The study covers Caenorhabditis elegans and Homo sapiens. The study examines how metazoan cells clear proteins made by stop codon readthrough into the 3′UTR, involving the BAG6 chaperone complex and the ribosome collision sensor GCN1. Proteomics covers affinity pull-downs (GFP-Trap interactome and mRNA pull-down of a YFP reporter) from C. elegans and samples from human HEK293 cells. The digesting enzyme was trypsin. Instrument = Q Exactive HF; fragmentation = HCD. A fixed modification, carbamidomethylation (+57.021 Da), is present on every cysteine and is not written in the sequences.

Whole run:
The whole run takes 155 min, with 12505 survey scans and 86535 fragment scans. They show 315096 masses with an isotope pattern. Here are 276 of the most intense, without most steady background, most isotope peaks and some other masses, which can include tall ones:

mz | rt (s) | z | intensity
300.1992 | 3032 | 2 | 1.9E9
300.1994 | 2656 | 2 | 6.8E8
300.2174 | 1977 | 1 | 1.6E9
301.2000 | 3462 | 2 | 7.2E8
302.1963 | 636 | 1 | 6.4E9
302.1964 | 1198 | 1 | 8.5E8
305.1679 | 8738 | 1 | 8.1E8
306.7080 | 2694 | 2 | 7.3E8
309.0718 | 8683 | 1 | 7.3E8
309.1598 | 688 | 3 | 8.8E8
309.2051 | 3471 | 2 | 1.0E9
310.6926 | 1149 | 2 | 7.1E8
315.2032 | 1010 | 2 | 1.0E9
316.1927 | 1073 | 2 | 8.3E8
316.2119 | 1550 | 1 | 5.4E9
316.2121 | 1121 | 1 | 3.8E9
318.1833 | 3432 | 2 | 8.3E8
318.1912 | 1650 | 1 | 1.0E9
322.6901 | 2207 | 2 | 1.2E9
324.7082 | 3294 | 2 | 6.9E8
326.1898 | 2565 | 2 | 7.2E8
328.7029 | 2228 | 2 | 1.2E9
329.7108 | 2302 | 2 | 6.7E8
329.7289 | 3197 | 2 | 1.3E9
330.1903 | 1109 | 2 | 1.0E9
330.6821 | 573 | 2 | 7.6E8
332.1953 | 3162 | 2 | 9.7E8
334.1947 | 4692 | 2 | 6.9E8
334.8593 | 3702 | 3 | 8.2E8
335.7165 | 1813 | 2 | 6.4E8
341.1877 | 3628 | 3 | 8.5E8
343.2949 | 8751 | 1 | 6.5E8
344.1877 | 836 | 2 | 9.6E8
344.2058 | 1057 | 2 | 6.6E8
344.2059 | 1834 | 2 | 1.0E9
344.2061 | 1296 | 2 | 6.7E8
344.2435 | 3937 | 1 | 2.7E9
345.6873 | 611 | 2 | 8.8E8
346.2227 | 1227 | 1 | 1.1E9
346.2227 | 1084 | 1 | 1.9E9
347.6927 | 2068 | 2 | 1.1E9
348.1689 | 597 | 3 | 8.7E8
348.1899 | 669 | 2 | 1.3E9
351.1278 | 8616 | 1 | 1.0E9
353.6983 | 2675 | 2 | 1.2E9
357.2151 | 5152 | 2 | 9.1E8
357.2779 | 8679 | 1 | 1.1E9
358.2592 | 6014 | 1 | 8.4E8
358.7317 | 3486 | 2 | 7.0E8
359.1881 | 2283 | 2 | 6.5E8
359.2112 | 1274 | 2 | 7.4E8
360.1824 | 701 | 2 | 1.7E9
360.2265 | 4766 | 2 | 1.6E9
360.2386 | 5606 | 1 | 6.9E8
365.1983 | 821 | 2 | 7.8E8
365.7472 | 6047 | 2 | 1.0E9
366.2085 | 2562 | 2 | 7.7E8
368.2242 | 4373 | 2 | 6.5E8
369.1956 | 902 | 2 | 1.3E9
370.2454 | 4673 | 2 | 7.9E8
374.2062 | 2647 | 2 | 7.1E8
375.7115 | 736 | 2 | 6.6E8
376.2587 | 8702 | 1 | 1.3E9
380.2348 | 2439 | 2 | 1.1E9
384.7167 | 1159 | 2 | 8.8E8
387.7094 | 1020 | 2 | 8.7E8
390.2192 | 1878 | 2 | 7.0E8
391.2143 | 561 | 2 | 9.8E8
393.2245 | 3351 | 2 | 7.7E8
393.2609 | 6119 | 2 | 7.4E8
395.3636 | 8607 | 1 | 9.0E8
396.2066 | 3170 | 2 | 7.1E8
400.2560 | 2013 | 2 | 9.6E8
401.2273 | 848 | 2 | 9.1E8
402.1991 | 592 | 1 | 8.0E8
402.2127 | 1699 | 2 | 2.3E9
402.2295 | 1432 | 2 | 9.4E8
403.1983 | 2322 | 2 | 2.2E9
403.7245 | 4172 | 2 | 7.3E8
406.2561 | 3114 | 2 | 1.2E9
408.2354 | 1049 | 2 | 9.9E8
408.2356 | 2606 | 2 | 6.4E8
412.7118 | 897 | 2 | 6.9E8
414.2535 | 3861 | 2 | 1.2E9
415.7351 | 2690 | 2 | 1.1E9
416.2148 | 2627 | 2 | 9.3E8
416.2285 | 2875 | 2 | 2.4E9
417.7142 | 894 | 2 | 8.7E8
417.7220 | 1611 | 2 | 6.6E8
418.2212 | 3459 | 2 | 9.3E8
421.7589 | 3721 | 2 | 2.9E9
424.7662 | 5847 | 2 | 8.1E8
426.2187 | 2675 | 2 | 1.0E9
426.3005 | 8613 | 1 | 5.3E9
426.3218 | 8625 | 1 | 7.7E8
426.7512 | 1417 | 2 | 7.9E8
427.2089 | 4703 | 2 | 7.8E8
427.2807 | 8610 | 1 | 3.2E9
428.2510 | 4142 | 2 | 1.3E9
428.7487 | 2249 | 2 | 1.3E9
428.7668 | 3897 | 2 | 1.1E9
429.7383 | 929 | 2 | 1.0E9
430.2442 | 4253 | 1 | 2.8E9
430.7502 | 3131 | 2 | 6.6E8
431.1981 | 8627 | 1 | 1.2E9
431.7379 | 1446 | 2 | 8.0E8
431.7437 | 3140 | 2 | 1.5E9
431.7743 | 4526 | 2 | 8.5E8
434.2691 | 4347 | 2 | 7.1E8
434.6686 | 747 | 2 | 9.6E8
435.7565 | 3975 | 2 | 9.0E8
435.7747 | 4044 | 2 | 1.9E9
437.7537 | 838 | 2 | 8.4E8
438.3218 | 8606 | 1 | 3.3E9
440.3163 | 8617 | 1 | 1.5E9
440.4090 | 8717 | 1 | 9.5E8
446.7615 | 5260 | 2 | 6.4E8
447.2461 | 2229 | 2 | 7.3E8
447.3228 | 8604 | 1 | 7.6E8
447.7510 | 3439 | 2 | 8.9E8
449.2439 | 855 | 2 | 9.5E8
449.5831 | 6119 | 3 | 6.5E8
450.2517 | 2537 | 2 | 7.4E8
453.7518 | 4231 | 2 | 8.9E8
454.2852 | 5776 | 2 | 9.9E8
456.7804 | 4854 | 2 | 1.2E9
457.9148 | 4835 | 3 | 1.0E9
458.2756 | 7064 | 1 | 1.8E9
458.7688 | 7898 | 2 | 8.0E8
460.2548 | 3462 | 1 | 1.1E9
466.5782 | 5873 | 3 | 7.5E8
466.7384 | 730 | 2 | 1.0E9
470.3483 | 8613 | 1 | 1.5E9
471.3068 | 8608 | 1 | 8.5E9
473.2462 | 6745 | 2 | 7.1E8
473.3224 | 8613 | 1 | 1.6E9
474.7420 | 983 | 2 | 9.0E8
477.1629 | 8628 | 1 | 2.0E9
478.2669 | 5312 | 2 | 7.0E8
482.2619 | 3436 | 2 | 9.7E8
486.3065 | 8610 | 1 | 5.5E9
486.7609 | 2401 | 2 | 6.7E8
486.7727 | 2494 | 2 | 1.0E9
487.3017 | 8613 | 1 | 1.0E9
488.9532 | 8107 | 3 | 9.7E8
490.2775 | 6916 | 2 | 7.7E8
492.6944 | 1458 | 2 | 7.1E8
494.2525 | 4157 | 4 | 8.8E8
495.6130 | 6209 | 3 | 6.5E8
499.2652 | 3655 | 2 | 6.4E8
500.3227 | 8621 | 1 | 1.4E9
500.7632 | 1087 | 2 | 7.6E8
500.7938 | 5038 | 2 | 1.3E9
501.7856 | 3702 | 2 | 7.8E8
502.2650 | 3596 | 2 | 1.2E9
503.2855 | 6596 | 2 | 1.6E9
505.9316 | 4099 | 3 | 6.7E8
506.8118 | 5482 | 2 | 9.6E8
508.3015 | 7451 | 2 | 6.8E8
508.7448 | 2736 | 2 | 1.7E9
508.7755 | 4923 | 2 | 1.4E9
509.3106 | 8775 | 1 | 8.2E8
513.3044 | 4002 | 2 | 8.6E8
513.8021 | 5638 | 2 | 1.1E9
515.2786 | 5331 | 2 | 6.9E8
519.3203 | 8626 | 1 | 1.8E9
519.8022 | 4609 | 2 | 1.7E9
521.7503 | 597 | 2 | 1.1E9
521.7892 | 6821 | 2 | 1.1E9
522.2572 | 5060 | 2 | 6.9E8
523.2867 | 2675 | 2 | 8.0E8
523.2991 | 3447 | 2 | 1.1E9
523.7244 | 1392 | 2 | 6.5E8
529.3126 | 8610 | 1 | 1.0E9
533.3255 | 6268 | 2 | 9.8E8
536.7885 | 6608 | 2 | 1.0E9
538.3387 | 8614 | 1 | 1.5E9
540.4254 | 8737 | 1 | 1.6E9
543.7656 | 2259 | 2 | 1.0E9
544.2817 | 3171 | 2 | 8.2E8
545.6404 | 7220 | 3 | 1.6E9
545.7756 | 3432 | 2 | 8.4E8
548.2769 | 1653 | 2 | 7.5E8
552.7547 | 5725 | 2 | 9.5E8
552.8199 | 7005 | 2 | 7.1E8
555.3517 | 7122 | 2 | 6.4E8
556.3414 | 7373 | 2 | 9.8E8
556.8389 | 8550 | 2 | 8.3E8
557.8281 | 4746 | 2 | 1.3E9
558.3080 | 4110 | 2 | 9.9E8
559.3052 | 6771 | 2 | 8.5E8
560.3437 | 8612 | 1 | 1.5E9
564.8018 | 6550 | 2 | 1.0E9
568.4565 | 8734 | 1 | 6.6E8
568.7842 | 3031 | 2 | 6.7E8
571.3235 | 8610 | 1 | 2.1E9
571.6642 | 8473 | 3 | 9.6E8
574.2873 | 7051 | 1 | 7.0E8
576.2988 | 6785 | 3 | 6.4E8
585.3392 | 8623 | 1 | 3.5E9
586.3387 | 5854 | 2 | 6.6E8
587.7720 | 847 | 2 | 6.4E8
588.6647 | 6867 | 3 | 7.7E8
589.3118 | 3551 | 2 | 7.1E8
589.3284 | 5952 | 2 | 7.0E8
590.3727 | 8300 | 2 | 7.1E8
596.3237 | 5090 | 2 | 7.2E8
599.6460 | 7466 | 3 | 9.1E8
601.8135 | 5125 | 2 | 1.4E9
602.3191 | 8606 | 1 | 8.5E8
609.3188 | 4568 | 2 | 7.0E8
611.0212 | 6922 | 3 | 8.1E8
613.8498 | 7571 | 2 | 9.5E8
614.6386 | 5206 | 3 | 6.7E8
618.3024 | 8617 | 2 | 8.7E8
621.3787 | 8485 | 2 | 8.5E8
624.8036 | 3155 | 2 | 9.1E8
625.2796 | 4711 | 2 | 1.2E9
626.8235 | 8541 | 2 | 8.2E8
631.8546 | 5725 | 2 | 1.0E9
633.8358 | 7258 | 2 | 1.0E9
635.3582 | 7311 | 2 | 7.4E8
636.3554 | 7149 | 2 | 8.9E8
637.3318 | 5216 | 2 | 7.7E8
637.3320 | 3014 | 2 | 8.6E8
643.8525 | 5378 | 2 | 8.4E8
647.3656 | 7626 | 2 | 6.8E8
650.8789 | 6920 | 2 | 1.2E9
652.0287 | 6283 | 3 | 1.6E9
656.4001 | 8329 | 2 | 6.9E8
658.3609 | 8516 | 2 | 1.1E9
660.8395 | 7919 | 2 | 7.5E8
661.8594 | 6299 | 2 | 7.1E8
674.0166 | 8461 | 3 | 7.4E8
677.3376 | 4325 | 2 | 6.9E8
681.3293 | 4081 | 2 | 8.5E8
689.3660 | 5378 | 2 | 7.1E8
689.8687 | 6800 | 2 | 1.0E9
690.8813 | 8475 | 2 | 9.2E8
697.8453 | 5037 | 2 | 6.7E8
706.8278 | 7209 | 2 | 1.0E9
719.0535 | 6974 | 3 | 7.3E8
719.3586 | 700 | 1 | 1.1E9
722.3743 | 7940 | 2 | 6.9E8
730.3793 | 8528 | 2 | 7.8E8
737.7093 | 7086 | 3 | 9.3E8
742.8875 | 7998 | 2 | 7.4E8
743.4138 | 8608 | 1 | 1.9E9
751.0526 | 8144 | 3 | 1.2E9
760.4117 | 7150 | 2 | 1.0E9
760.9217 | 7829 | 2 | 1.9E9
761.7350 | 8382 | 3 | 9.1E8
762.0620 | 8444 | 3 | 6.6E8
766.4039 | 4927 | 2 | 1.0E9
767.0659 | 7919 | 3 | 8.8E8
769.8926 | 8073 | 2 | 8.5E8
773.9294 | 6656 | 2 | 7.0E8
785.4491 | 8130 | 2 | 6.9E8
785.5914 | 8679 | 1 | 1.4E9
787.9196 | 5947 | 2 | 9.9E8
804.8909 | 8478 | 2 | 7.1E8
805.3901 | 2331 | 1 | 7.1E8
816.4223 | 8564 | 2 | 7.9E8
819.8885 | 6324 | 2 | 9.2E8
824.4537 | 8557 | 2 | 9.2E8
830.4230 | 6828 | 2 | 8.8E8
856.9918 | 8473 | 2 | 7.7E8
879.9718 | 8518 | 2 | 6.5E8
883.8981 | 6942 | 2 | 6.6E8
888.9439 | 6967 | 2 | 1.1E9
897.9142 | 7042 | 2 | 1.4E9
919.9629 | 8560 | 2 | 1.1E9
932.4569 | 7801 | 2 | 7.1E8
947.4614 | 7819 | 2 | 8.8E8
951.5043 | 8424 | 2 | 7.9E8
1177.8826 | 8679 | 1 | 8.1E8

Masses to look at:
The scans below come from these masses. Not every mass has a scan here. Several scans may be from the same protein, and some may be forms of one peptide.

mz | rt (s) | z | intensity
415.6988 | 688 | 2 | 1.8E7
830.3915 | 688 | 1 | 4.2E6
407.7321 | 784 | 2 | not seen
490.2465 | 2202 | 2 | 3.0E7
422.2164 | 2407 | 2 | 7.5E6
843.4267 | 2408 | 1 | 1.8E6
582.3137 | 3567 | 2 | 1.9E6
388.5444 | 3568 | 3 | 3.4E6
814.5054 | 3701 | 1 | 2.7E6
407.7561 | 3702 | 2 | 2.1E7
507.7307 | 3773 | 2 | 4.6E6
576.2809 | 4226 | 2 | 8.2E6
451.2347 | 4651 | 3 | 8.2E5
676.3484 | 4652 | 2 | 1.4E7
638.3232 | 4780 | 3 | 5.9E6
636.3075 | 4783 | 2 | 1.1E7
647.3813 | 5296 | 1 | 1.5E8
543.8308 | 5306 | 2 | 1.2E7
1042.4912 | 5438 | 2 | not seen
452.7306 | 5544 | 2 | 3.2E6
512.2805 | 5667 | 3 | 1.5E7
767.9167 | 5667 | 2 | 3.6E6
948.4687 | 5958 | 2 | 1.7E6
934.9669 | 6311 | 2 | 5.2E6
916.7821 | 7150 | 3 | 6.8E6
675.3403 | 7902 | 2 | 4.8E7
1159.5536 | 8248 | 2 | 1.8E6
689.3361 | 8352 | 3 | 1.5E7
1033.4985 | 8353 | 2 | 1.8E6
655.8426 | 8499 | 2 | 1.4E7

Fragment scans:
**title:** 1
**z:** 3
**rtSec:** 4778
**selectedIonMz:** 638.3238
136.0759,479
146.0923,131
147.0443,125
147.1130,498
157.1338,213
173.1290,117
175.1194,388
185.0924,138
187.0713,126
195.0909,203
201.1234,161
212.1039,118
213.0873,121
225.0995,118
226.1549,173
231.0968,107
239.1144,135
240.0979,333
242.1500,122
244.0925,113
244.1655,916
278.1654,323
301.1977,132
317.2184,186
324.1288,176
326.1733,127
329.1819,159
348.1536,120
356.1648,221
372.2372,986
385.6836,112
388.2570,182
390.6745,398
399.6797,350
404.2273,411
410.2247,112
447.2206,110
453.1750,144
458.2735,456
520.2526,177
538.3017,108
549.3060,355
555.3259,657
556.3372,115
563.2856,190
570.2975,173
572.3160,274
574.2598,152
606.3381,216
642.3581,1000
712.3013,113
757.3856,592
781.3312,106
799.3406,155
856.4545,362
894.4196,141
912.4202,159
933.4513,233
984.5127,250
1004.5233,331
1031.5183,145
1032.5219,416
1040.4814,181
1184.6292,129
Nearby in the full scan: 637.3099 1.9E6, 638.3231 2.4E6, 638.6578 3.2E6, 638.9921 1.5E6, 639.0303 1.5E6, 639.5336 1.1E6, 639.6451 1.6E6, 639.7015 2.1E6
Proposed sequence: QQSTFHSIQVDSPPSVR
Chance of being right: 0.99
Runners-up: -
Ion assignments: 642.3581 (y6), 555.3259 (y5), 757.3856 (y7), 458.2735 (y4), 175.1194 (y1), 856.4545 (y8), 549.3060 (y10 2+), 399.6797 (b7-H2O 2+), 240.0979 (b2-NH3), 278.1654 (y5 2+), 984.5127 (y9), 356.1648 (b6-H2O 2+), 1040.4814 (b9-NH3), 520.2526 (b9-H2O 2+), 201.1234 (SI internal), 329.1819 (SIQ internal), 912.4202 (b8-NH3), 799.3406 (b7-NH3), 574.2598 (b5-H2O), 185.0924 (SP internal), 239.1144 (b2-H2O), 1184.6292 (y11), 242.1500 (IQ internal), 225.0995 (HS internal), 173.1290 (SI-CO internal), 712.3013 (b6-NH3), 538.3017 (y5-NH3)

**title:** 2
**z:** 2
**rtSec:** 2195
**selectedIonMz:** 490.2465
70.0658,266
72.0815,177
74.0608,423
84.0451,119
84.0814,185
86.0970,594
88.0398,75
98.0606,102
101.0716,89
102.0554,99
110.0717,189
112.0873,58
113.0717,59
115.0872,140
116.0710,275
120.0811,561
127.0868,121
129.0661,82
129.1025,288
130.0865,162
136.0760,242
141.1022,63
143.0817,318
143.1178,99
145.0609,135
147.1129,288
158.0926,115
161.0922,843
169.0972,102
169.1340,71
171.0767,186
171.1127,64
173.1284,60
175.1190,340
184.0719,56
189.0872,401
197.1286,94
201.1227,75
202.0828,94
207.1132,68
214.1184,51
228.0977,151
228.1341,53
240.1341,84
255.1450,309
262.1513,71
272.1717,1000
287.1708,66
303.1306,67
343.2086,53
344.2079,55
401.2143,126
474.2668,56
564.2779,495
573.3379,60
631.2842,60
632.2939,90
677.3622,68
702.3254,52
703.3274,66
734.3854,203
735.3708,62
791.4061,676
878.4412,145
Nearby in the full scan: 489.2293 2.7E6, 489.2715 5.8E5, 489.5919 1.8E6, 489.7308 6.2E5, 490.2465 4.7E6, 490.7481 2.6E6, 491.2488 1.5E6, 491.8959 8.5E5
Proposed sequence: TSGGLYEPR
Chance of being right: 0.99
Runners-up: -
Ion assignments: 272.1717 (y2), 161.0922 (a2), 791.4061 (y7), 86.0970 (imm(L/I)), 564.2779 (y4), 74.0608 (a1), 189.0872 (b2), 175.1190 (y1), 255.1450 (y2-NH3), 70.0658 (imm(P)), 136.0760 (imm(Y)), 734.3854 (y6), 171.0767 (b2-H2O), 228.0977 (b3-H2O), 878.4412 (y8), 145.0609 (SG internal), 401.2143 (y3), 84.0451 (imm(E-H2O)), 158.0926 (y1-NH3), 143.1178 (GL-CO internal), 102.0554 (imm(E)), 202.0828 (SGG internal), 677.3622 (y5), 303.1306 (b4), 171.1127 (GL internal), 112.0873 (imm(R-NH3)), 184.0719 (SGG-H2O internal), 228.1341 (GGL internal)

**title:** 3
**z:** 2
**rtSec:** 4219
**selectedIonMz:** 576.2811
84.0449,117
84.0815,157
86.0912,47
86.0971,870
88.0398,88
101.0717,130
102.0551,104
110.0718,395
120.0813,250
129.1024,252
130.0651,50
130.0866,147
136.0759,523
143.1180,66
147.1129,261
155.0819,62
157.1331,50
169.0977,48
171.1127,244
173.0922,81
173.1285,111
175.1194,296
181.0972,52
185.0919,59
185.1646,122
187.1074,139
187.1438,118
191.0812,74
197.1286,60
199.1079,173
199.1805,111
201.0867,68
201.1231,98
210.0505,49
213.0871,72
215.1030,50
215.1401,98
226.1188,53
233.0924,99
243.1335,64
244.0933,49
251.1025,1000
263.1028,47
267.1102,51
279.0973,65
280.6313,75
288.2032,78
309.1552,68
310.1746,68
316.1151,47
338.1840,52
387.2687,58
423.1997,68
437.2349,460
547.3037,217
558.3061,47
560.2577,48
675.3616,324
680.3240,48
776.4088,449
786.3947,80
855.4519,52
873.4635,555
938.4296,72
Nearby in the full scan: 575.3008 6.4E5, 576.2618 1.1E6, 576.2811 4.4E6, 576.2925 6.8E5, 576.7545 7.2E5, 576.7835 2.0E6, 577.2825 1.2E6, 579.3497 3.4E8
Proposed sequence: DYPTQCVLR
Chance of being right: 0.99
Runners-up: -
Ion assignments: 251.1025 (a2), 86.0971 (imm(L/I)), 873.4635 (y7), 136.0759 (imm(Y)), 437.2349 (y7 2+), 776.4088 (y6), 675.3616 (y5), 175.1194 (y1), 171.1127 (PT-CO internal), 547.3037 (y4), 199.1079 (PT internal), 101.0717 (imm(Q)), 84.0449 (imm(Q-NH3)), 88.0398 (a1), 288.2032 (y2), 279.0973 (b2), 387.2687 (y3), 338.1840 (y5 2+), 181.0972 (PT-H2O internal), 855.4519 (y7-H2O)

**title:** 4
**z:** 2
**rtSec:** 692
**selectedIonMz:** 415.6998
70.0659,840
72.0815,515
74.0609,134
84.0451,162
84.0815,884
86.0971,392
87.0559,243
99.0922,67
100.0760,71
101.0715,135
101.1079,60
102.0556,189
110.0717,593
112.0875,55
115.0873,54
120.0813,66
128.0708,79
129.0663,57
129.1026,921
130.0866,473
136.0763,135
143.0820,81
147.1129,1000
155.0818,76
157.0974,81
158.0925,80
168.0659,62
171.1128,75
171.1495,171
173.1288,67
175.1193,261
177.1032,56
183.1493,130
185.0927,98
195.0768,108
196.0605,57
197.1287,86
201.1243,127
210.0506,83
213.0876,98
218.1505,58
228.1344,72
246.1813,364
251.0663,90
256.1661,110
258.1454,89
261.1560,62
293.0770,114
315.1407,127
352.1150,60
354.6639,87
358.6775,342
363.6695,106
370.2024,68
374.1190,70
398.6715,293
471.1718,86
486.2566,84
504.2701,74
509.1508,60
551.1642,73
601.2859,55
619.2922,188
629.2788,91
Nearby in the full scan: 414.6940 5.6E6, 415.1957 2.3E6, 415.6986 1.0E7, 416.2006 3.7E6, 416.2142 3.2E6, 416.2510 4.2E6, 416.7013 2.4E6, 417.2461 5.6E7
Proposed sequence: NPDEEVK
Chance of being right: 0.98
Runners-up: -
Ion assignments: 147.1129 (y1), 129.1026 (y1-H2O), 84.0815 (imm(K-NH3)), 70.0659 (imm(P)), 72.0815 (imm(V)), 130.0866 (y1-NH3), 246.1813 (y2), 358.6775 (y6 2+), 87.0559 (a1), 102.0556 (imm(E)), 619.2922 (y5), 84.0451 (imm(E-H2O)), 195.0768 (b2-NH3), 471.1718 (PDEE internal), 486.2566 (y4-H2O), 504.2701 (y4), 374.1190 (DEE internal), 101.1079 (imm(K)), 601.2859 (y5-H2O)

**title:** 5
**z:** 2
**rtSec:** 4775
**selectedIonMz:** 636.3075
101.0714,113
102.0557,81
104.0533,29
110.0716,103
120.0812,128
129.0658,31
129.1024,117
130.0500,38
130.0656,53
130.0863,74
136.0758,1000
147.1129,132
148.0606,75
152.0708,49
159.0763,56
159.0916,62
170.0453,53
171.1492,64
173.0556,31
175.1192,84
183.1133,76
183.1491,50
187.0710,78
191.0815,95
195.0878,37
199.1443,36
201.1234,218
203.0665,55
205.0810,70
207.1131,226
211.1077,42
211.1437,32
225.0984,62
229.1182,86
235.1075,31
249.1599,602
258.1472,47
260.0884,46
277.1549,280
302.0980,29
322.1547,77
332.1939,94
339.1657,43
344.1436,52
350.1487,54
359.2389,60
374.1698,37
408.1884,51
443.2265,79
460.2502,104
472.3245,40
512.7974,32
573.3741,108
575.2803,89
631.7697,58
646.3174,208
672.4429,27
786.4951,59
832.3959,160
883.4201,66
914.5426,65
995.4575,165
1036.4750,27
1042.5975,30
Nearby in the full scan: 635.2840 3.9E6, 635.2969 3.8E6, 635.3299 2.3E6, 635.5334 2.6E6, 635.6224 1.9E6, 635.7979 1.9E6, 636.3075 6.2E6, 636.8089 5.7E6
Proposed sequence: YLYWADQGQK
Chance of being right: 0.99
Runners-up: -
Ion assignments: 136.0758 (imm(Y)), 249.1599 (a2), 277.1549 (b2), 646.3174 (y6), 995.4575 (y8), 832.3959 (y7), 147.1129 (y1), 129.1024 (y1-H2O), 101.0714 (imm(Q)), 460.2502 (y4), 332.1939 (y3), 575.2803 (y5), 443.2265 (y4-NH3), 187.0710 (AD internal), 322.1547 (YW-CO internal), 130.0863 (y1-NH3), 159.0916 (imm(W)), 159.0763 (AD-CO internal), 350.1487 (YW internal), 408.1884 (y7-NH3 2+), 258.1472 (y2-NH3)

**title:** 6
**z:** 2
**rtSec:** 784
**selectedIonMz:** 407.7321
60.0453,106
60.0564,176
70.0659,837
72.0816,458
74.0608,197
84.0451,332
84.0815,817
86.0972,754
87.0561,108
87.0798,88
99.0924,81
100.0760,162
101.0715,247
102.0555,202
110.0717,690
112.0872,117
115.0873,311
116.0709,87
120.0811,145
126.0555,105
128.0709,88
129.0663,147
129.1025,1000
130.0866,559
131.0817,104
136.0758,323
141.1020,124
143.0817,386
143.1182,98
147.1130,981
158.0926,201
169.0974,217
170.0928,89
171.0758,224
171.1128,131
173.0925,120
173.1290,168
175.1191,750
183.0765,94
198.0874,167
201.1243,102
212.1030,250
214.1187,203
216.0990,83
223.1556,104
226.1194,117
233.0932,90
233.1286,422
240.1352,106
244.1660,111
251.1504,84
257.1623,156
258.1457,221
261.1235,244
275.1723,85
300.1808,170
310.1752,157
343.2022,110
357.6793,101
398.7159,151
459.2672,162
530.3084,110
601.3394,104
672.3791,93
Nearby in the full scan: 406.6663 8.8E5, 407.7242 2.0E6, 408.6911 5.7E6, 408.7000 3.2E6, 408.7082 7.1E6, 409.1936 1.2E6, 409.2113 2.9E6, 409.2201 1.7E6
Proposed sequence: AAAAAAAAAR
Chance of being right: 0.90
Runners-up: -
Ion assignments: 175.1191 (y1), 143.0817 (b2), 115.0873 (a2), 214.1187 (b3), 158.0926 (y1-NH3), 459.2672 (y5), 112.0872 (imm(R-NH3)), 530.3084 (y6), 601.3394 (y7), 672.3791 (y8)

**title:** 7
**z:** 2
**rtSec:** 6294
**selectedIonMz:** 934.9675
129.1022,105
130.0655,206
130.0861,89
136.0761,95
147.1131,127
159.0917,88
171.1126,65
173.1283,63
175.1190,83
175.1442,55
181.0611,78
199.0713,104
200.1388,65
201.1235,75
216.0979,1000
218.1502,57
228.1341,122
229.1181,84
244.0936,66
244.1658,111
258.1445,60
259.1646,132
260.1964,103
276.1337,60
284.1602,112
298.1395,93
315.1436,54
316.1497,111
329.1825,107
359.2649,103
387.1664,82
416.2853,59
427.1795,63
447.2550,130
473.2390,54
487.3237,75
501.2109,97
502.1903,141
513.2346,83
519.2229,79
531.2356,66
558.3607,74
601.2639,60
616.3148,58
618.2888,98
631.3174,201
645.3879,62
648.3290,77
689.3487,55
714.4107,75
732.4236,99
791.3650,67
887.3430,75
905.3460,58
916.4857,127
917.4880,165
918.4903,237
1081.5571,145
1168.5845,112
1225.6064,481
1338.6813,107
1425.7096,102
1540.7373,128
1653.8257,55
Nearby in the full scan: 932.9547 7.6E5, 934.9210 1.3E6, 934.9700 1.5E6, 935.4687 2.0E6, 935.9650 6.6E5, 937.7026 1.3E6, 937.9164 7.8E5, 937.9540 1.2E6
Proposed sequence: SQIDSLGSYGESSAQVLK
Chance of being right: 0.99
Runners-up: -
Ion assignments: 216.0979 (b2), 1225.6064 (y12), 918.4903 (y9), 1081.5571 (y10), 1540.7373 (y15), 147.1131 (y1), 228.1341 (QV internal), 1168.5845 (y11), 316.1497 (IDS internal), 1338.6813 (y13), 329.1825 (b3), 129.1022 (y1-H2O), 199.0713 (b2-NH3), 260.1964 (y2), 359.2649 (y3), 1425.7096 (y14), 732.4236 (y7), 136.0761 (imm(Y)), 298.1395 (IDS-H2O internal), 130.0861 (y1-NH3), 229.1181 (ID internal), 513.2346 (b5-H2O), 201.1235 (SL internal), 714.4107 (y7-H2O), 487.3237 (y4), 558.3607 (y5), 531.2356 (b5), 171.1126 (LG internal), 200.1388 (QV-CO internal), 427.1795 (b4-NH3), 173.1283 (SL-CO internal), 645.3879 (y6), 258.1445 (SLG internal), 1653.8257 (y16)

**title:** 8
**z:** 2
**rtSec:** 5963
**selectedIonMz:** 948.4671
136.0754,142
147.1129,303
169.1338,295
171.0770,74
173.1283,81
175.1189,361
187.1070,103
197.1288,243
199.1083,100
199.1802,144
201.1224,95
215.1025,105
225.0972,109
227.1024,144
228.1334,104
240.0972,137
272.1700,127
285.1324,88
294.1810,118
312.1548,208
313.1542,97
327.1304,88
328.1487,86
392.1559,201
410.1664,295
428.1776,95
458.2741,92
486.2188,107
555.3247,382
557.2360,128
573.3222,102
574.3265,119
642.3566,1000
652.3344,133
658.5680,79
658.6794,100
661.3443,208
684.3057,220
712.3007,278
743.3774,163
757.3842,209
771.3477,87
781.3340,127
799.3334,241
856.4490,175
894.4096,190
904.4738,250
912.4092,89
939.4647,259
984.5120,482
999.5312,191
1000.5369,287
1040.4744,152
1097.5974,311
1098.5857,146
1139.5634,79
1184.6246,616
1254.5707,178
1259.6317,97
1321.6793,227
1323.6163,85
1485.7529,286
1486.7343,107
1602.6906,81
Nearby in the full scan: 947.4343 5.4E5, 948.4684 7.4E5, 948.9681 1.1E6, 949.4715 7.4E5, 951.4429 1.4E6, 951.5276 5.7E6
Relative to scan 1, the neutral mass is about 17.03 Da lighter. Recurring here: scan 1's y1, y4, y5, y6, y7, y8, y9 and y11.
Proposed sequence: (-17.03)-QQSTFHSIQVDSPPSVR
Chance of being right: 0.99
Runners-up: -
Ion assignments: 642.3566 (y6), 1184.6246 (y11), 984.5120 (y9), 555.3247 (y5), 175.1189 (y1), 1097.5974 (y10), 410.1664 (b4-H2O), 712.3007 (b6), 939.4647 (precursor-H2O 2+), 799.3334 (b7), 1321.6793 (y12), 684.3057 (a6), 757.3842 (y7), 661.3443 (y12 2+), 894.4096 (b8-H2O), 1254.5707 (b11), 856.4490 (y8), 1040.4744 (b9), 240.0972 (b2), 652.3344 (y12-H2O 2+), 557.2360 (b5-H2O), 781.3340 (b7-H2O), 225.0972 (HS internal), 215.1025 (VD internal), 228.1334 (QV internal), 187.1070 (SV internal), 428.1776 (b4), 201.1224 (SI internal), 458.2741 (y4), 912.4092 (b8), 327.1304 (b3), 285.1324 (FH internal), 173.1283 (SI-CO internal), 1139.5634 (b10)

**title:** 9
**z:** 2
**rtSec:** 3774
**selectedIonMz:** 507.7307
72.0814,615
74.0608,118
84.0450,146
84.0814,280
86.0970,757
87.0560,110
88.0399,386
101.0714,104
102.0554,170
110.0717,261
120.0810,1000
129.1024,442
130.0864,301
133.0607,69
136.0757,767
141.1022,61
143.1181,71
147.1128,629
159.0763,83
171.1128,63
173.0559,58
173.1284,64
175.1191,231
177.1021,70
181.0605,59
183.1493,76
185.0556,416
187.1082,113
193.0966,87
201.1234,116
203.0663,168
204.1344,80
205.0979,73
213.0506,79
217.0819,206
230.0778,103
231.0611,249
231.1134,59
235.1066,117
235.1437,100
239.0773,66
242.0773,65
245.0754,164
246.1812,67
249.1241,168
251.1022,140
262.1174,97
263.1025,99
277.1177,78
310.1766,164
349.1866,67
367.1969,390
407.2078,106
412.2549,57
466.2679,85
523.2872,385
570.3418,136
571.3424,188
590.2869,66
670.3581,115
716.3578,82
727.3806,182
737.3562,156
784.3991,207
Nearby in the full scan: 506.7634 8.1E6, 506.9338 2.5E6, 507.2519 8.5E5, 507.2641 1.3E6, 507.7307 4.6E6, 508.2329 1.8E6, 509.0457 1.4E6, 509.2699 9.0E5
Proposed sequence: DN(+0.98)GGFGVGYK
Chance of being right: 0.98
Runners-up: -
Ion assignments: 120.0810 (imm(F)), 136.0757 (imm(Y)), 147.1128 (y1), 72.0814 (imm(V)), 129.1024 (y1-H2O), 367.1969 (y3), 88.0399 (a1), 523.2872 (y5), 130.0864 (y1-NH3), 84.0814 (imm(K-NH3)), 231.0611 (b2), 784.3991 (y8), 727.3806 (y7), 203.0663 (a2), 310.1766 (y2), 670.3581 (y6), 230.0778 (N(+0.98)GG internal), 262.1174 (GGF internal), 466.2679 (y4), 213.0506 (b2-H2O), 205.0979 (GF internal), 177.1021 (GF-CO internal), 349.1866 (y3-H2O), 173.0559 (N(+0.98)G internal)

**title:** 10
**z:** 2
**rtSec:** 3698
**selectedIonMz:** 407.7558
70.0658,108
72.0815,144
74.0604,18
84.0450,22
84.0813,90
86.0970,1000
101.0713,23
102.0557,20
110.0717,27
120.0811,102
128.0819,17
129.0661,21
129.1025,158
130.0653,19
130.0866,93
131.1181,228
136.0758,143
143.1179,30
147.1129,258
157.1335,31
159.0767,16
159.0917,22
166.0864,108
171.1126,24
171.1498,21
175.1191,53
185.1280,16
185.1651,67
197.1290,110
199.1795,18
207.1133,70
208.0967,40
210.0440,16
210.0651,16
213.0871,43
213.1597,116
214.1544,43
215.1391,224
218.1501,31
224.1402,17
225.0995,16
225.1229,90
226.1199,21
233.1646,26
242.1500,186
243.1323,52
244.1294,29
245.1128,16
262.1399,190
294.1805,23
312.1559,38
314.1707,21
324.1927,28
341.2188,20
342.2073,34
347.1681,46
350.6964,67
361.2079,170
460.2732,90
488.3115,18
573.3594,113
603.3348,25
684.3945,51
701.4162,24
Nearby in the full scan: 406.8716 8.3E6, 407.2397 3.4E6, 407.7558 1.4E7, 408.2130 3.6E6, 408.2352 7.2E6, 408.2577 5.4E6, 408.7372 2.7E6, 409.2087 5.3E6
Proposed sequence: LQIVVDK
Chance of being right: 0.95
Runners-up: -
Ion assignments: 86.0970 (imm(L/I)), 147.1129 (y1), 262.1399 (y2), 242.1500 (b2), 361.2079 (y3), 129.1025 (y1-H2O), 72.0815 (imm(V)), 213.1597 (IV internal), 573.3594 (y5), 130.0866 (y1-NH3), 84.0813 (imm(K-NH3)), 460.2732 (y4), 225.1229 (b2-NH3), 185.1651 (IV-CO internal), 684.3945 (y6-NH3), 214.1544 (a2), 342.2073 (y6-H2O 2+), 244.1294 (y2-H2O), 701.4162 (y6), 101.0713 (imm(Q)), 84.0450 (imm(Q-NH3)), 314.1707 (VVD internal), 341.2188 (QIV internal), 224.1402 (b2-H2O), 245.1128 (y2-NH3)

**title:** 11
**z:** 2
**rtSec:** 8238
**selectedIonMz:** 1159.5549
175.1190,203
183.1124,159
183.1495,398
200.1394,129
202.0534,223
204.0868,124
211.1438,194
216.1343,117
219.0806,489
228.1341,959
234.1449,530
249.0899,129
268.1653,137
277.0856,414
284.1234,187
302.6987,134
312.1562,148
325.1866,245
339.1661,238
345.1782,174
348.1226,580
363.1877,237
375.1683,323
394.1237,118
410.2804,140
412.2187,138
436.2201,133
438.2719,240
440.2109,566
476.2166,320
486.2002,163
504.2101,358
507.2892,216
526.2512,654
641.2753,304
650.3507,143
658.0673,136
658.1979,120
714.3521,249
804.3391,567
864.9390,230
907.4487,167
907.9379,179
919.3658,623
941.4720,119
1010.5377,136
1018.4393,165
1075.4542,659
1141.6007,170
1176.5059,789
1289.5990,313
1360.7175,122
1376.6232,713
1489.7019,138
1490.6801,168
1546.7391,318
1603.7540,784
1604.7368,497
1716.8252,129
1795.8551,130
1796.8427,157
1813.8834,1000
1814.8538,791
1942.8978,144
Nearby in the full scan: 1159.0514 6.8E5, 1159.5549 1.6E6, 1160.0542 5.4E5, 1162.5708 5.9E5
Proposed sequence: GVAM(+15.99)EPIGGLSITGVDYDYESK with an M+1 precursor
Chance of being right: 0.99
Runners-up: -
Ion assignments: 1813.8834 (y17), 228.1341 (b3), 1176.5059 (y10), 1603.7540 (y15), 1376.6232 (y12), 1075.4542 (y9), 526.2512 (y4), 919.3658 (y7), 348.1226 (AM(+15.99)E internal), 804.3391 (y6), 440.2109 (b5-CH4SO), 234.1449 (y2), 219.0806 (AM(+15.99) internal), 277.0856 (M(+15.99)E internal), 183.1495 (PI-CO internal), 504.2101 (b5), 375.1683 (b4), 476.2166 (a5), 1546.7391 (y14), 1289.5990 (y11), 641.2753 (y5), 714.3521 (b7), 325.1866 (PIGG internal), 438.2719 (PIGGL internal), 363.1877 (y3), 211.1438 (PI internal), 345.1782 (y3-H2O), 1141.6007 (b12), 907.4487 (y17 2+), 1018.4393 (y8), 486.2002 (b5-H2O), 1796.8427 (y17-NH3), 1942.8978 (y18), 650.3507 (b7-CH4SO), 1489.7019 (y13), 268.1653 (PIG internal), 1795.8551 (y17-H2O), 200.1394 (a3), 249.0899 (M(+15.99)E-CO internal), 1716.8252 (y16), 941.4720 (b10), 394.1237 (DYD internal), 216.1343 (y2-H2O)

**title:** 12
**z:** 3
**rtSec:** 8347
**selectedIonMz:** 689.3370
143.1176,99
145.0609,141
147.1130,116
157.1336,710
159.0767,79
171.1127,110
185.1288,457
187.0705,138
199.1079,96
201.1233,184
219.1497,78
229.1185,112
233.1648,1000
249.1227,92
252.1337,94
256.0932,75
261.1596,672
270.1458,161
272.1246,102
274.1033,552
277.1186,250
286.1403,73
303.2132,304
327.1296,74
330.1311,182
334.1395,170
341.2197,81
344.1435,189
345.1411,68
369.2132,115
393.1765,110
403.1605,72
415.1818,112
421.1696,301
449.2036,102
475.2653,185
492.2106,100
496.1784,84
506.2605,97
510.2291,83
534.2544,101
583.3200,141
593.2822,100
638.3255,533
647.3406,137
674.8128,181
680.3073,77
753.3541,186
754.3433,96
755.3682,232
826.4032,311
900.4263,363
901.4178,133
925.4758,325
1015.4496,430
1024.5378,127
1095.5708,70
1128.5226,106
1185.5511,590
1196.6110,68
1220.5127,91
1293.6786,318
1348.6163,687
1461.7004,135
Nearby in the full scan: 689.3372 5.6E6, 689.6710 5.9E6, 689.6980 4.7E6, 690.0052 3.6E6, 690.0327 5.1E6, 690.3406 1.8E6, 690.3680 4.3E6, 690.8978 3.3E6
Proposed sequence: LASGEFIYGIDFDYGDRK
Chance of being right: 0.99
Runners-up: -
Ion assignments: 157.1336 (a2), 1348.6163 (y11), 1185.5511 (y10), 274.1033 (SGE internal), 638.3255 (y5), 185.1288 (b2), 1015.4496 (y8), 900.4263 (y7), 303.2132 (y2), 421.1696 (SGEF internal), 753.3541 (y6), 475.2653 (y4), 674.8128 (y11 2+), 334.1395 (GEF internal), 1461.7004 (y12), 147.1130 (y1), 1128.5226 (y9), 449.2036 (YGID internal), 593.2822 (y10 2+), 256.0932 (SGE-H2O internal), 286.1403 (GID internal), 345.1411 (ASGE internal)

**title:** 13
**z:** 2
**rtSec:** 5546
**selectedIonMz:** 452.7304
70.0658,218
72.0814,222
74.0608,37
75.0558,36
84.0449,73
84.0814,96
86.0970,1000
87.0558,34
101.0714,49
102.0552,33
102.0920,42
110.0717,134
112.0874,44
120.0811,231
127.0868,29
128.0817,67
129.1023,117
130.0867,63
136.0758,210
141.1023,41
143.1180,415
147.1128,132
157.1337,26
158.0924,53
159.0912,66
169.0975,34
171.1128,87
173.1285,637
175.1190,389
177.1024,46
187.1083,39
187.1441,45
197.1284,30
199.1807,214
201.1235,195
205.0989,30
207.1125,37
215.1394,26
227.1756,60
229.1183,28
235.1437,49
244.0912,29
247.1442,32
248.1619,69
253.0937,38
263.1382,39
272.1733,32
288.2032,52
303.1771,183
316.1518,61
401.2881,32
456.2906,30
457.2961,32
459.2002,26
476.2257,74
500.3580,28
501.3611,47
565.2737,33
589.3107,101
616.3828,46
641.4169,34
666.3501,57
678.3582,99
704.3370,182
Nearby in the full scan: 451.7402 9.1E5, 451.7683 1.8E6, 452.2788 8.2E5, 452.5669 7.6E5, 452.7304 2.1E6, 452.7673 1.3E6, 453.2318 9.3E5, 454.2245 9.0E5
Proposed sequence: SLDIWDR
Chance of being right: 0.90
Runners-up: -
Ion assignments: 86.0970 (imm(L/I)), 173.1285 (a2), 175.1190 (y1), 201.1235 (b2), 704.3370 (y5), 589.3107 (y4), 476.2257 (y3), 159.0912 (imm(W)), 316.1518 (b3), 158.0924 (y1-NH3), 112.0874 (imm(R-NH3)), 229.1183 (LD internal), 459.2002 (y3-NH3)

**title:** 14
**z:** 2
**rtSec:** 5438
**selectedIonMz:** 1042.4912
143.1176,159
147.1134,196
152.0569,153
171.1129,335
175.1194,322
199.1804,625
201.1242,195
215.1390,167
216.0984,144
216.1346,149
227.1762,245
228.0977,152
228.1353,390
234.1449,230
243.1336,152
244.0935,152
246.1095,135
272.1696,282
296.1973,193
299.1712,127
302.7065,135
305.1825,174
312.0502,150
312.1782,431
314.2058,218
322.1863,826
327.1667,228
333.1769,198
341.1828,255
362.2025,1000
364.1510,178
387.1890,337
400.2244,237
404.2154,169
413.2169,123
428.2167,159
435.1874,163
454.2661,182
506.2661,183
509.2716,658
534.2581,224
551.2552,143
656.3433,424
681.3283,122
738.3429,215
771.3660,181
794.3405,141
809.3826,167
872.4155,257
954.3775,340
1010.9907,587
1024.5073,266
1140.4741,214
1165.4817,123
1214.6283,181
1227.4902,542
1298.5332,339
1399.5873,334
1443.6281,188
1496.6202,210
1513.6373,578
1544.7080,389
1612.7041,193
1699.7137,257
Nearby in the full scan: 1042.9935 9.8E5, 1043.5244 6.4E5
Proposed sequence: IISASVNTASSVCNENDFR
Chance of being right: 0.99
Runners-up: -
Ion assignments: 322.1863 (y2), 199.1804 (a2), 1513.6373 (y13), 1227.4902 (y10), 954.3775 (y7), 1298.5332 (y11), 1399.5873 (y12), 175.1194 (y1), 1699.7137 (y15), 227.1762 (b2), 314.2058 (b3), 1140.4741 (y9), 1496.6202 (y13-NH3), 1612.7041 (y14), 296.1973 (b3-H2O), 454.2661 (b5-H2O), 228.0977 (SAS-H2O internal), 551.2552 (y4), 794.3405 (y6), 246.1095 (SAS internal)

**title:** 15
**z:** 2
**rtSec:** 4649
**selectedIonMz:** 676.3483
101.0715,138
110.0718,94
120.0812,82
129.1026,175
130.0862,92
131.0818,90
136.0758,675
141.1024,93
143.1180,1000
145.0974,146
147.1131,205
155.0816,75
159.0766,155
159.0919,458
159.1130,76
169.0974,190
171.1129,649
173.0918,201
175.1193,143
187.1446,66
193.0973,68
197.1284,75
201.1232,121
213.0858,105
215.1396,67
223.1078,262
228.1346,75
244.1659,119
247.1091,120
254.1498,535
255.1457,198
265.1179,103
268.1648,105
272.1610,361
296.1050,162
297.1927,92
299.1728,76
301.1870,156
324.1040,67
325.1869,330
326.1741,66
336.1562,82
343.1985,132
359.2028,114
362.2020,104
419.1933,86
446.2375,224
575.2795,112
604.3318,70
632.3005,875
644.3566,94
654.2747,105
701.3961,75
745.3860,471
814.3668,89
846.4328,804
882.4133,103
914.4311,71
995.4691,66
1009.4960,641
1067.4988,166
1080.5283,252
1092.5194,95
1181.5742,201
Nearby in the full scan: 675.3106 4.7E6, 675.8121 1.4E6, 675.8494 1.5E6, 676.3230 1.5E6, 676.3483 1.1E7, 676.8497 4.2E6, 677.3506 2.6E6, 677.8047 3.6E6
Proposed sequence: GITAYTIGESSPR
Chance of being right: 0.99
Runners-up: -
Ion assignments: 143.1180 (a2), 632.3005 (y6), 846.4328 (y8), 136.0758 (imm(Y)), 171.1129 (b2), 1009.4960 (y9), 254.1498 (b3-H2O), 745.3860 (y7), 272.1610 (b3), 325.1869 (b4-H2O), 1080.5283 (b11), 446.2375 (y4), 173.0918 (TA internal), 1181.5742 (y11), 255.1457 (y2-NH3), 145.0974 (TA-CO internal), 175.1193 (y1), 343.1985 (b4), 247.1091 (YT-H2O internal), 244.1659 (a3), 359.2028 (y3), 575.2795 (y5), 265.1179 (YT internal), 336.1562 (TAY internal), 155.0816 (TA-H2O internal), 197.1284 (IT-H2O internal), 215.1396 (IT internal), 187.1446 (IT-CO internal)

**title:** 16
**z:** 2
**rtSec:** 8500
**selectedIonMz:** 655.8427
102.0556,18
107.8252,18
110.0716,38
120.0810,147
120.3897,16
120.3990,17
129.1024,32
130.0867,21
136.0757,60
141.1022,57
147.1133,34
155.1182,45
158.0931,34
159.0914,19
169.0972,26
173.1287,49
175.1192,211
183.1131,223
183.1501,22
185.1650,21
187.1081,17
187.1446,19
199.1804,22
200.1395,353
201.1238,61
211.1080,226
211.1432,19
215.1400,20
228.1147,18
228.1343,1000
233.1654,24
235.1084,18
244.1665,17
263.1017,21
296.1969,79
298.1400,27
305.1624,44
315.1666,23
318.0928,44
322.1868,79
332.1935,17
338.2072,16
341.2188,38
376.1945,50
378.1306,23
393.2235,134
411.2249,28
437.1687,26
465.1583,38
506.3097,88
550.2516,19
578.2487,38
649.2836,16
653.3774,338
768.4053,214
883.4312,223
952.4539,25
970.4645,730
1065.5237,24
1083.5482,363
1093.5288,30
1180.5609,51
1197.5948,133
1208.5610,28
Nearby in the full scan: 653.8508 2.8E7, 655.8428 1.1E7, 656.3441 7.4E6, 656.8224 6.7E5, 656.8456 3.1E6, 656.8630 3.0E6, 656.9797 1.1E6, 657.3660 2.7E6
Proposed sequence: INISDDFLAFR
Chance of being right: 0.99
Runners-up: -
Ion assignments: 228.1343 (b2), 970.4645 (y8), 1083.5482 (y9), 200.1395 (a2), 653.3774 (y5), 211.1080 (b2-NH3), 183.1131 (IS-H2O internal), 883.4312 (y7), 768.4053 (y6), 175.1192 (y1), 120.0810 (imm(F)), 393.2235 (y3), 1197.5948 (y10), 506.3097 (y4), 322.1868 (y2), 201.1238 (IS internal), 1180.5609 (y10-NH3), 376.1945 (y3-NH3), 173.1287 (IS-CO internal), 305.1624 (y2-NH3), 318.0928 (SDD internal), 341.2188 (b3), 158.0931 (y1-NH3), 411.2249 (b4-NH3), 952.4539 (y8-H2O), 315.1666 (NIS internal), 378.1306 (DDF internal), 263.1017 (DF internal), 235.1084 (DF-CO internal)

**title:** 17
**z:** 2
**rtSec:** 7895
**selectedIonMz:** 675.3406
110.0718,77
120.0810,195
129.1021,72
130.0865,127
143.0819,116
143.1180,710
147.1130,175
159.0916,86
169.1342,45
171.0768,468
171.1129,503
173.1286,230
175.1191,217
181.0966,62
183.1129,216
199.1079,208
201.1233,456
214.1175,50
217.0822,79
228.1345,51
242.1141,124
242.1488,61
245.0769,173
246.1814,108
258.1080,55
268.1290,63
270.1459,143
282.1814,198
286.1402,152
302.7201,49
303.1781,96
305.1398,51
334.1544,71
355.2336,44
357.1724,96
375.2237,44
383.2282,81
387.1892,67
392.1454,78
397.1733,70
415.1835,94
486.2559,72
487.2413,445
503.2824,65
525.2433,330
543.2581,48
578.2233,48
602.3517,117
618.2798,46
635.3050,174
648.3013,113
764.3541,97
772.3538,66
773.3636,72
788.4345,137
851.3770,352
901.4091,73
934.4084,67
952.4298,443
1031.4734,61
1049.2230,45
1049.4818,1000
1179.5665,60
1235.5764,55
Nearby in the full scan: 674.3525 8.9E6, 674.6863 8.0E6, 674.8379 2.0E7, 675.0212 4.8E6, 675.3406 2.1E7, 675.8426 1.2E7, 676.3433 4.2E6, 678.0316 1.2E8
Proposed sequence: GIDEFWVQEVK
Chance of being right: 0.99
Runners-up: -
Ion assignments: 143.1180 (a2), 171.1129 (b2), 120.0810 (imm(F)), 147.1130 (y1), 286.1402 (b3), 788.4345 (y6), 130.0865 (y1-NH3), 602.3517 (y5), 246.1814 (y2), 415.1835 (b4), 159.0916 (imm(W)), 392.1454 (DEF internal), 129.1021 (y1-H2O), 486.2559 (y4-NH3), 397.1733 (b4-H2O), 387.1892 (a4), 503.2824 (y4), 268.1290 (b3-H2O), 1179.5665 (y9), 578.2233 (DEFW internal), 543.2581 (WVQE internal), 375.2237 (y3)

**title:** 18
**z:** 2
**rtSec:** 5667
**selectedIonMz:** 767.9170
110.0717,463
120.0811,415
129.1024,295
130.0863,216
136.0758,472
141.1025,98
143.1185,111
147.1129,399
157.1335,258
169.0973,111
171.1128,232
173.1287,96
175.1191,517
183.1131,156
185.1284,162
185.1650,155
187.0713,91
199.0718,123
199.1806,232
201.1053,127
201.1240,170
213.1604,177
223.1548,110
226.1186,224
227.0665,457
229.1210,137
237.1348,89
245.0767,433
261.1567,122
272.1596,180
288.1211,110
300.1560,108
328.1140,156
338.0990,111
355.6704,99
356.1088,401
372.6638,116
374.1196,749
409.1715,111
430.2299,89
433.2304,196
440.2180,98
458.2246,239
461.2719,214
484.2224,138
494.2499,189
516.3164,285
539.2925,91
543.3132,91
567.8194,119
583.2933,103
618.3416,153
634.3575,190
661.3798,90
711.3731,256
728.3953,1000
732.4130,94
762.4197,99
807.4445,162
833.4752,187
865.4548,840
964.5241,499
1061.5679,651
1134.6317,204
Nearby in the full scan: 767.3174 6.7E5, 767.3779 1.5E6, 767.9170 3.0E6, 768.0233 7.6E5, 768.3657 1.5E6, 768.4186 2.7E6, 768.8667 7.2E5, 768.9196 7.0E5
Proposed sequence: IGETGLVHPDELVR
Chance of being right: 0.99
Runners-up: -
Ion assignments: 728.3953 (y6), 865.4548 (y7), 175.1191 (y1), 964.5241 (y8), 110.0717 (imm(H)), 516.3164 (y4), 711.3731 (y13 2+), 458.2246 (b5), 171.1128 (b2), 1134.6317 (y10), 433.2304 (y7 2+), 272.1596 (a3), 807.4445 (b8), 618.3416 (y11 2+), 567.8194 (y10 2+), 143.1185 (a2), 288.1211 (GET internal), 300.1560 (b3), 440.2180 (b5-H2O), 430.2299 (a5)

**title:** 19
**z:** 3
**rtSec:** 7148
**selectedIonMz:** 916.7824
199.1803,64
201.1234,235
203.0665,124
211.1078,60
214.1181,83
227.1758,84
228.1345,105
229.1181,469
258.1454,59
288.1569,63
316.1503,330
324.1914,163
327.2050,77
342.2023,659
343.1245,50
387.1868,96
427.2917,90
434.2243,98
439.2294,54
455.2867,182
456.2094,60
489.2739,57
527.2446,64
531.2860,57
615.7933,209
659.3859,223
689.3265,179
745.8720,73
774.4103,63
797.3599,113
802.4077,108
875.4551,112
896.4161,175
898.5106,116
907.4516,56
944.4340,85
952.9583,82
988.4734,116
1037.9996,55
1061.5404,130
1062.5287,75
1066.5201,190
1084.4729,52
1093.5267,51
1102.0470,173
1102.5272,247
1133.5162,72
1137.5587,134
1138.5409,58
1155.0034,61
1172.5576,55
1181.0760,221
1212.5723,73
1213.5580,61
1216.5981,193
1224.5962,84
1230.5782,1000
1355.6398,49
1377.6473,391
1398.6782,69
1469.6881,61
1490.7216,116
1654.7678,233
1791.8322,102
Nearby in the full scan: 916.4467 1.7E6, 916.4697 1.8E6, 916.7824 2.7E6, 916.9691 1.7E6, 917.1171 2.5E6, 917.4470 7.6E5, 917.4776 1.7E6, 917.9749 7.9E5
Proposed sequence: SDIASAAGVALHGQNMYWTDNRLEK with an M+1 precursor
Chance of being right: 0.99
Runners-up: -
Ion assignments: 316.1503 (b3), 1654.7678 (y13), 659.3859 (y5), 1181.0760 (y21 2+), 1216.5981 (y22 2+), 1066.5201 (y18 2+), 896.4161 (y14 2+), 1102.0470 (y19 2+), 1137.5587 (y20 2+), 1061.5404 (y8), 203.0665 (b2), 988.4734 (y16 2+), 875.4551 (y7), 228.1345 (AGV internal), 1791.8322 (y14), 387.1868 (b4), 944.4340 (y15-NH3 2+), 1224.5962 (y9), 952.9583 (y15 2+), 527.2446 (b6-H2O), 288.1569 (a3), 774.4103 (y6), 1469.6881 (y11), 456.2094 (b5-H2O), 258.1454 (y2-H2O), 1172.5576 (y21-NH3 2+), 1037.9996 (y17 2+), 1093.5267 (y19-NH3 2+), 1355.6398 (y10)

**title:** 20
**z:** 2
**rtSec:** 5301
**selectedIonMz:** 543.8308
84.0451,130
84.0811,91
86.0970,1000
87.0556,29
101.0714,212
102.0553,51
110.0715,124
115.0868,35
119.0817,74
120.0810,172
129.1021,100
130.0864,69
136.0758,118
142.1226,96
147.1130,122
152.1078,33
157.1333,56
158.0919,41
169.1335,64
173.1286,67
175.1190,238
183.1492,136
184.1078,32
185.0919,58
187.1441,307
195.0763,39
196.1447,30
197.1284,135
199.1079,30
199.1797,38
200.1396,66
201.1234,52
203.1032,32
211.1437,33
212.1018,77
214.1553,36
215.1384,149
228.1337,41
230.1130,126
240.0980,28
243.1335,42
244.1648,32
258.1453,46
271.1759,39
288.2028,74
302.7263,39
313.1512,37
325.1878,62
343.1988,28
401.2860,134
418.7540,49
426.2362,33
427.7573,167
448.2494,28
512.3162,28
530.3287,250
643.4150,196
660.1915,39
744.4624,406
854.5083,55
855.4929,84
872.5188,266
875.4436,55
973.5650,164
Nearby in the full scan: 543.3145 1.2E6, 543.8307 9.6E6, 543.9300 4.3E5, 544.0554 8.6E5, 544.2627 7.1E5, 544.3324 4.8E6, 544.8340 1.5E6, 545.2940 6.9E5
Proposed sequence: ITQTIEIIR
Chance of being right: 0.99
Runners-up: -
Ion assignments: 86.0970 (imm(L/I)), 744.4624 (y6), 187.1441 (a2), 872.5188 (y7), 530.3287 (y4), 175.1190 (y1), 101.0714 (imm(Q)), 643.4150 (y5), 427.7573 (y7-H2O 2+), 973.5650 (y8), 215.1384 (b2), 197.1284 (b2-H2O), 401.2860 (y3), 84.0451 (imm(E-H2O)), 230.1130 (TQ internal), 855.4929 (y7-NH3), 212.1018 (TQ-H2O internal), 288.2028 (y2), 325.1878 (b3-H2O), 854.5083 (y7-H2O), 102.0553 (imm(E)), 243.1335 (IE internal), 158.0919 (y1-NH3), 271.1759 (y2-NH3), 426.2362 (b4-H2O), 343.1988 (b3), 512.3162 (y4-H2O)

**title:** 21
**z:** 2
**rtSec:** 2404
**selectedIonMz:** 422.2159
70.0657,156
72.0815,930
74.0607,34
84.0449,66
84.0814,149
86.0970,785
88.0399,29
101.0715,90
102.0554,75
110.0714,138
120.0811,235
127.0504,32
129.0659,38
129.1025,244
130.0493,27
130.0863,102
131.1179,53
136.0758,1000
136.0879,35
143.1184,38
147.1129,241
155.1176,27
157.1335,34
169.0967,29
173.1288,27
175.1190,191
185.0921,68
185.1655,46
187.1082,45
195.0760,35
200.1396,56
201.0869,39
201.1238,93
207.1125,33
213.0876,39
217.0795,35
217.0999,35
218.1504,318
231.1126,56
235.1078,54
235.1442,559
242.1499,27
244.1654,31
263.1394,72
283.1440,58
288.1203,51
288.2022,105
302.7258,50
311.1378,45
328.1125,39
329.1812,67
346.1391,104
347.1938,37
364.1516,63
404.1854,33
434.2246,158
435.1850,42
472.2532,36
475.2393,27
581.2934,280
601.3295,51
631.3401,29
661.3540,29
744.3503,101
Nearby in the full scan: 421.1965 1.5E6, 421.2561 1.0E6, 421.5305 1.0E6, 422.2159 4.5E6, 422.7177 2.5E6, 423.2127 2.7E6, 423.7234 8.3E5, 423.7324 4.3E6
Proposed sequence: VYFSEAK
Chance of being right: 0.99
Runners-up: -
Ion assignments: 136.0758 (imm(Y)), 72.0815 (imm(V)), 235.1442 (a2), 218.1504 (y2), 581.2934 (y5), 129.1025 (y1-H2O), 147.1129 (y1), 120.0811 (imm(F)), 434.2246 (y4), 84.0814 (imm(K-NH3)), 346.1391 (FSE-H2O internal), 130.0863 (y1-NH3), 744.3503 (y6), 201.1238 (y2-NH3), 102.0554 (imm(E)), 263.1394 (b2), 329.1812 (y3-H2O), 84.0449 (imm(E-H2O)), 364.1516 (FSE internal), 283.1440 (YF-CO internal), 200.1396 (y2-H2O), 235.1078 (FS internal), 288.1203 (SEA internal), 311.1378 (YF internal), 435.1850 (FSEA internal), 201.0869 (EA internal), 347.1938 (y3), 207.1125 (FS-CO internal)

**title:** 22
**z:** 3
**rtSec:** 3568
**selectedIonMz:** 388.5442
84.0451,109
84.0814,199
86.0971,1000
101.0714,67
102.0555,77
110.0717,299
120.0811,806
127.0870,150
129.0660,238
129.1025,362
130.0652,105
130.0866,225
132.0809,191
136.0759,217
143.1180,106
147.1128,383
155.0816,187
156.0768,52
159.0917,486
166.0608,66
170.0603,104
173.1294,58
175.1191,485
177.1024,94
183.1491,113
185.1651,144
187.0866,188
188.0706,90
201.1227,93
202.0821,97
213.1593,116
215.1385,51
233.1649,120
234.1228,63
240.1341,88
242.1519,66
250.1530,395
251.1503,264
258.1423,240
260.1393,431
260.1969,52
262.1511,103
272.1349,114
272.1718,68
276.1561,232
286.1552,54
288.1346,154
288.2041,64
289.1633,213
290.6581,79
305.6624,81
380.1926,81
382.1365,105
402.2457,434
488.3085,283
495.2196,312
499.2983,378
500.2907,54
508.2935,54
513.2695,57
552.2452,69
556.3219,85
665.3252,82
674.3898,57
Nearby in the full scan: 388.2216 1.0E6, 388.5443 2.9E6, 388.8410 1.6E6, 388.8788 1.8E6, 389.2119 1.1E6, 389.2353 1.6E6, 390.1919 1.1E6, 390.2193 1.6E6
Proposed sequence: LHEDLGPLNR
Chance of being right: 0.99
Runners-up: -
Ion assignments: 86.0971 (imm(L/I)), 175.1191 (y1), 402.2457 (y3), 250.1530 (y4 2+), 499.2983 (y4), 495.2196 (b4), 110.0717 (imm(H)), 251.1503 (b2), 289.1633 (y2), 272.1349 (y2-NH3), 84.0451 (imm(E-H2O)), 382.1365 (HED internal), 262.1511 (y7 3+), 556.3219 (y5), 665.3252 (b6), 380.1926 (b3), 102.0555 (imm(E))

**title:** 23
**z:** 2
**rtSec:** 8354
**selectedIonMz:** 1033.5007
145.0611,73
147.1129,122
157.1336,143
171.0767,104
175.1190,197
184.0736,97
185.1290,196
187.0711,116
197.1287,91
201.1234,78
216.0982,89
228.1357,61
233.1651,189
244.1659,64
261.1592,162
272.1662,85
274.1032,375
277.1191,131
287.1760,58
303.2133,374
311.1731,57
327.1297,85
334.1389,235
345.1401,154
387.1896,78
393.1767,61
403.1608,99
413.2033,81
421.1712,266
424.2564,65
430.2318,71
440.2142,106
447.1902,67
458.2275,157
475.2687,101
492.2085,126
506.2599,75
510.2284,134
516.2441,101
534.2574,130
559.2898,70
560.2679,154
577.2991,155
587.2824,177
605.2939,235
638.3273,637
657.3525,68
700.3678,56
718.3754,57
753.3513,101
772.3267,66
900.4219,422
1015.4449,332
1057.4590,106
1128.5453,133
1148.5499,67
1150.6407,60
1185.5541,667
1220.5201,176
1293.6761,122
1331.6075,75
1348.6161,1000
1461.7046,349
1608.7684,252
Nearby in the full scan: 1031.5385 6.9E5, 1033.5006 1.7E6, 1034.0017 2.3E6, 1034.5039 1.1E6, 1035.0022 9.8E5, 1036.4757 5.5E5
The same neutral mass as scan 12, in a different charge state and at about the same time. Shared peaks include scan 12's y5, y6, y7, y8, y9, y10, y11 and y12.
Proposed sequence: LASGEFIYGIDFDYGDRK
Chance of being right: 0.99
Runners-up: -
Ion assignments: 1348.6161 (y11), 1185.5541 (y10), 638.3273 (y5), 900.4219 (y7), 274.1032 (SGE internal), 303.2133 (y2), 1461.7046 (y12), 1015.4449 (y8), 421.1712 (SGEF internal), 1608.7684 (y13), 334.1389 (GEF internal), 605.2939 (b6), 185.1290 (b2), 233.1651 (FI-CO internal), 587.2824 (b6-H2O), 261.1592 (FI internal), 458.2275 (b5), 577.2991 (a6), 345.1401 (ASGE internal), 157.1336 (a2), 1128.5453 (y9), 277.1191 (EF internal), 147.1129 (y1), 187.0711 (GE internal), 440.2142 (b5-H2O), 475.2687 (y4), 753.3513 (y6), 216.0982 (ASG internal), 145.0611 (SG internal), 430.2318 (a5), 1148.5499 (b11-H2O), 244.1659 (a3), 718.3754 (b7), 311.1731 (b4-H2O), 700.3678 (b7-H2O)

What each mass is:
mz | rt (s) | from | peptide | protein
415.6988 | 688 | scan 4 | NPDEEVK | lrp-1
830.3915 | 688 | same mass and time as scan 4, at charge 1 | NPDEEVK | lrp-1
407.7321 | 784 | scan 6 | AAAAAAAAAR | gex-3 (or a close relative)
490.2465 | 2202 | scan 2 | TSGGLYEPR | lrp-1
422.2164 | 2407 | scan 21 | VYFSEAK | lrp-1
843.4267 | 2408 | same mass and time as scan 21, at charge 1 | VYFSEAK | lrp-1
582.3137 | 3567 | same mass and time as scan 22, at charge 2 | LHEDLGPLNR | gex-3
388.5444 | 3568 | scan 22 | LHEDLGPLNR | gex-3
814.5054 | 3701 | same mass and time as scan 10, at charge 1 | LQIVVDK | ZK632.4 (or a close relative)
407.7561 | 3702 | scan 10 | LQIVVDK | ZK632.4 (or a close relative)
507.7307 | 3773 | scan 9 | DN(+0.98)GGFGVGYK | lrp-1
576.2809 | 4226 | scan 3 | DYPTQCVLR | lrp-1
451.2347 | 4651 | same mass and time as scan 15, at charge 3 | GITAYTIGESSPR | lrp-1
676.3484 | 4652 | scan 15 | GITAYTIGESSPR | lrp-1
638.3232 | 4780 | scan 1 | QQSTFHSIQVDSPPSVR | lrp-1
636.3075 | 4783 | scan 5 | YLYWADQGQK | lrp-1
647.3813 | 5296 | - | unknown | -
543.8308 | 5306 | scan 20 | ITQTIEIIR | lrp-1
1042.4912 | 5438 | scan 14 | IISASVNTASSVCNENDFR | lrp-1
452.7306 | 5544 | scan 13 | SLDIWDR | lrp-1
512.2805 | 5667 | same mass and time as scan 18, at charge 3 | IGETGLVHPDELVR | lrp-1
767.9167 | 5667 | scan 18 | IGETGLVHPDELVR | lrp-1
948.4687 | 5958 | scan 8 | (-17.03)-QQSTFHSIQVDSPPSVR | lrp-1
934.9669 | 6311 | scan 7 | SQIDSLGSYGESSAQVLK | ZK632.4
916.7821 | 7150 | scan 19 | SDIASAAGVALHGQNMYWTDNRLEK with an M+1 precursor | lrp-1
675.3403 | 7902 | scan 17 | GIDEFWVQEVK | ZK632.4
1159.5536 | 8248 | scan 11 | GVAM(+15.99)EPIGGLSITGVDYDYESK with an M+1 precursor | lrp-1
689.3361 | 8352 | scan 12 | LASGEFIYGIDFDYGDRK | lrp-1
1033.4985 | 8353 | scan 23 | LASGEFIYGIDFDYGDRK | lrp-1
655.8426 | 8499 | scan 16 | INISDDFLAFR | ZK632.4

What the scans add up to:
- Scans 1, 2, 3, 4, 5, 8, 9, 11, 12, 13, 14, 15, 18, 19, 20, 21 and 23: 15 peptides of Low-density lipoprotein receptor-related protein (lrp-1, Q04833). These scans cover residues 22-38, 41-59, 412-418, 420-437, 687-696, 826-839, 1902-1910, 1992-1998, 2147-2168, 2181-2193, 2261-2270, 2331-2355, 2593-2601, 2666-2672 and 2774-2782 of its 4753 residues.
- Scans 6 and 22: 2 peptides of Membrane-associated protein gex-3 (gex-3, P55163). These scans cover residues 190-199 and 647-656 of its 1141 residues. 1 of the peptides could also come from a close relative.
- Scans 7, 10, 16 and 17: 4 peptides of Probable mannose-6-phosphate isomerase (ZK632.4, P34650). These scans cover residues 166-183, 197-203, 321-331 and 386-396 of its 416 residues. 1 of the peptides could also come from a close relative.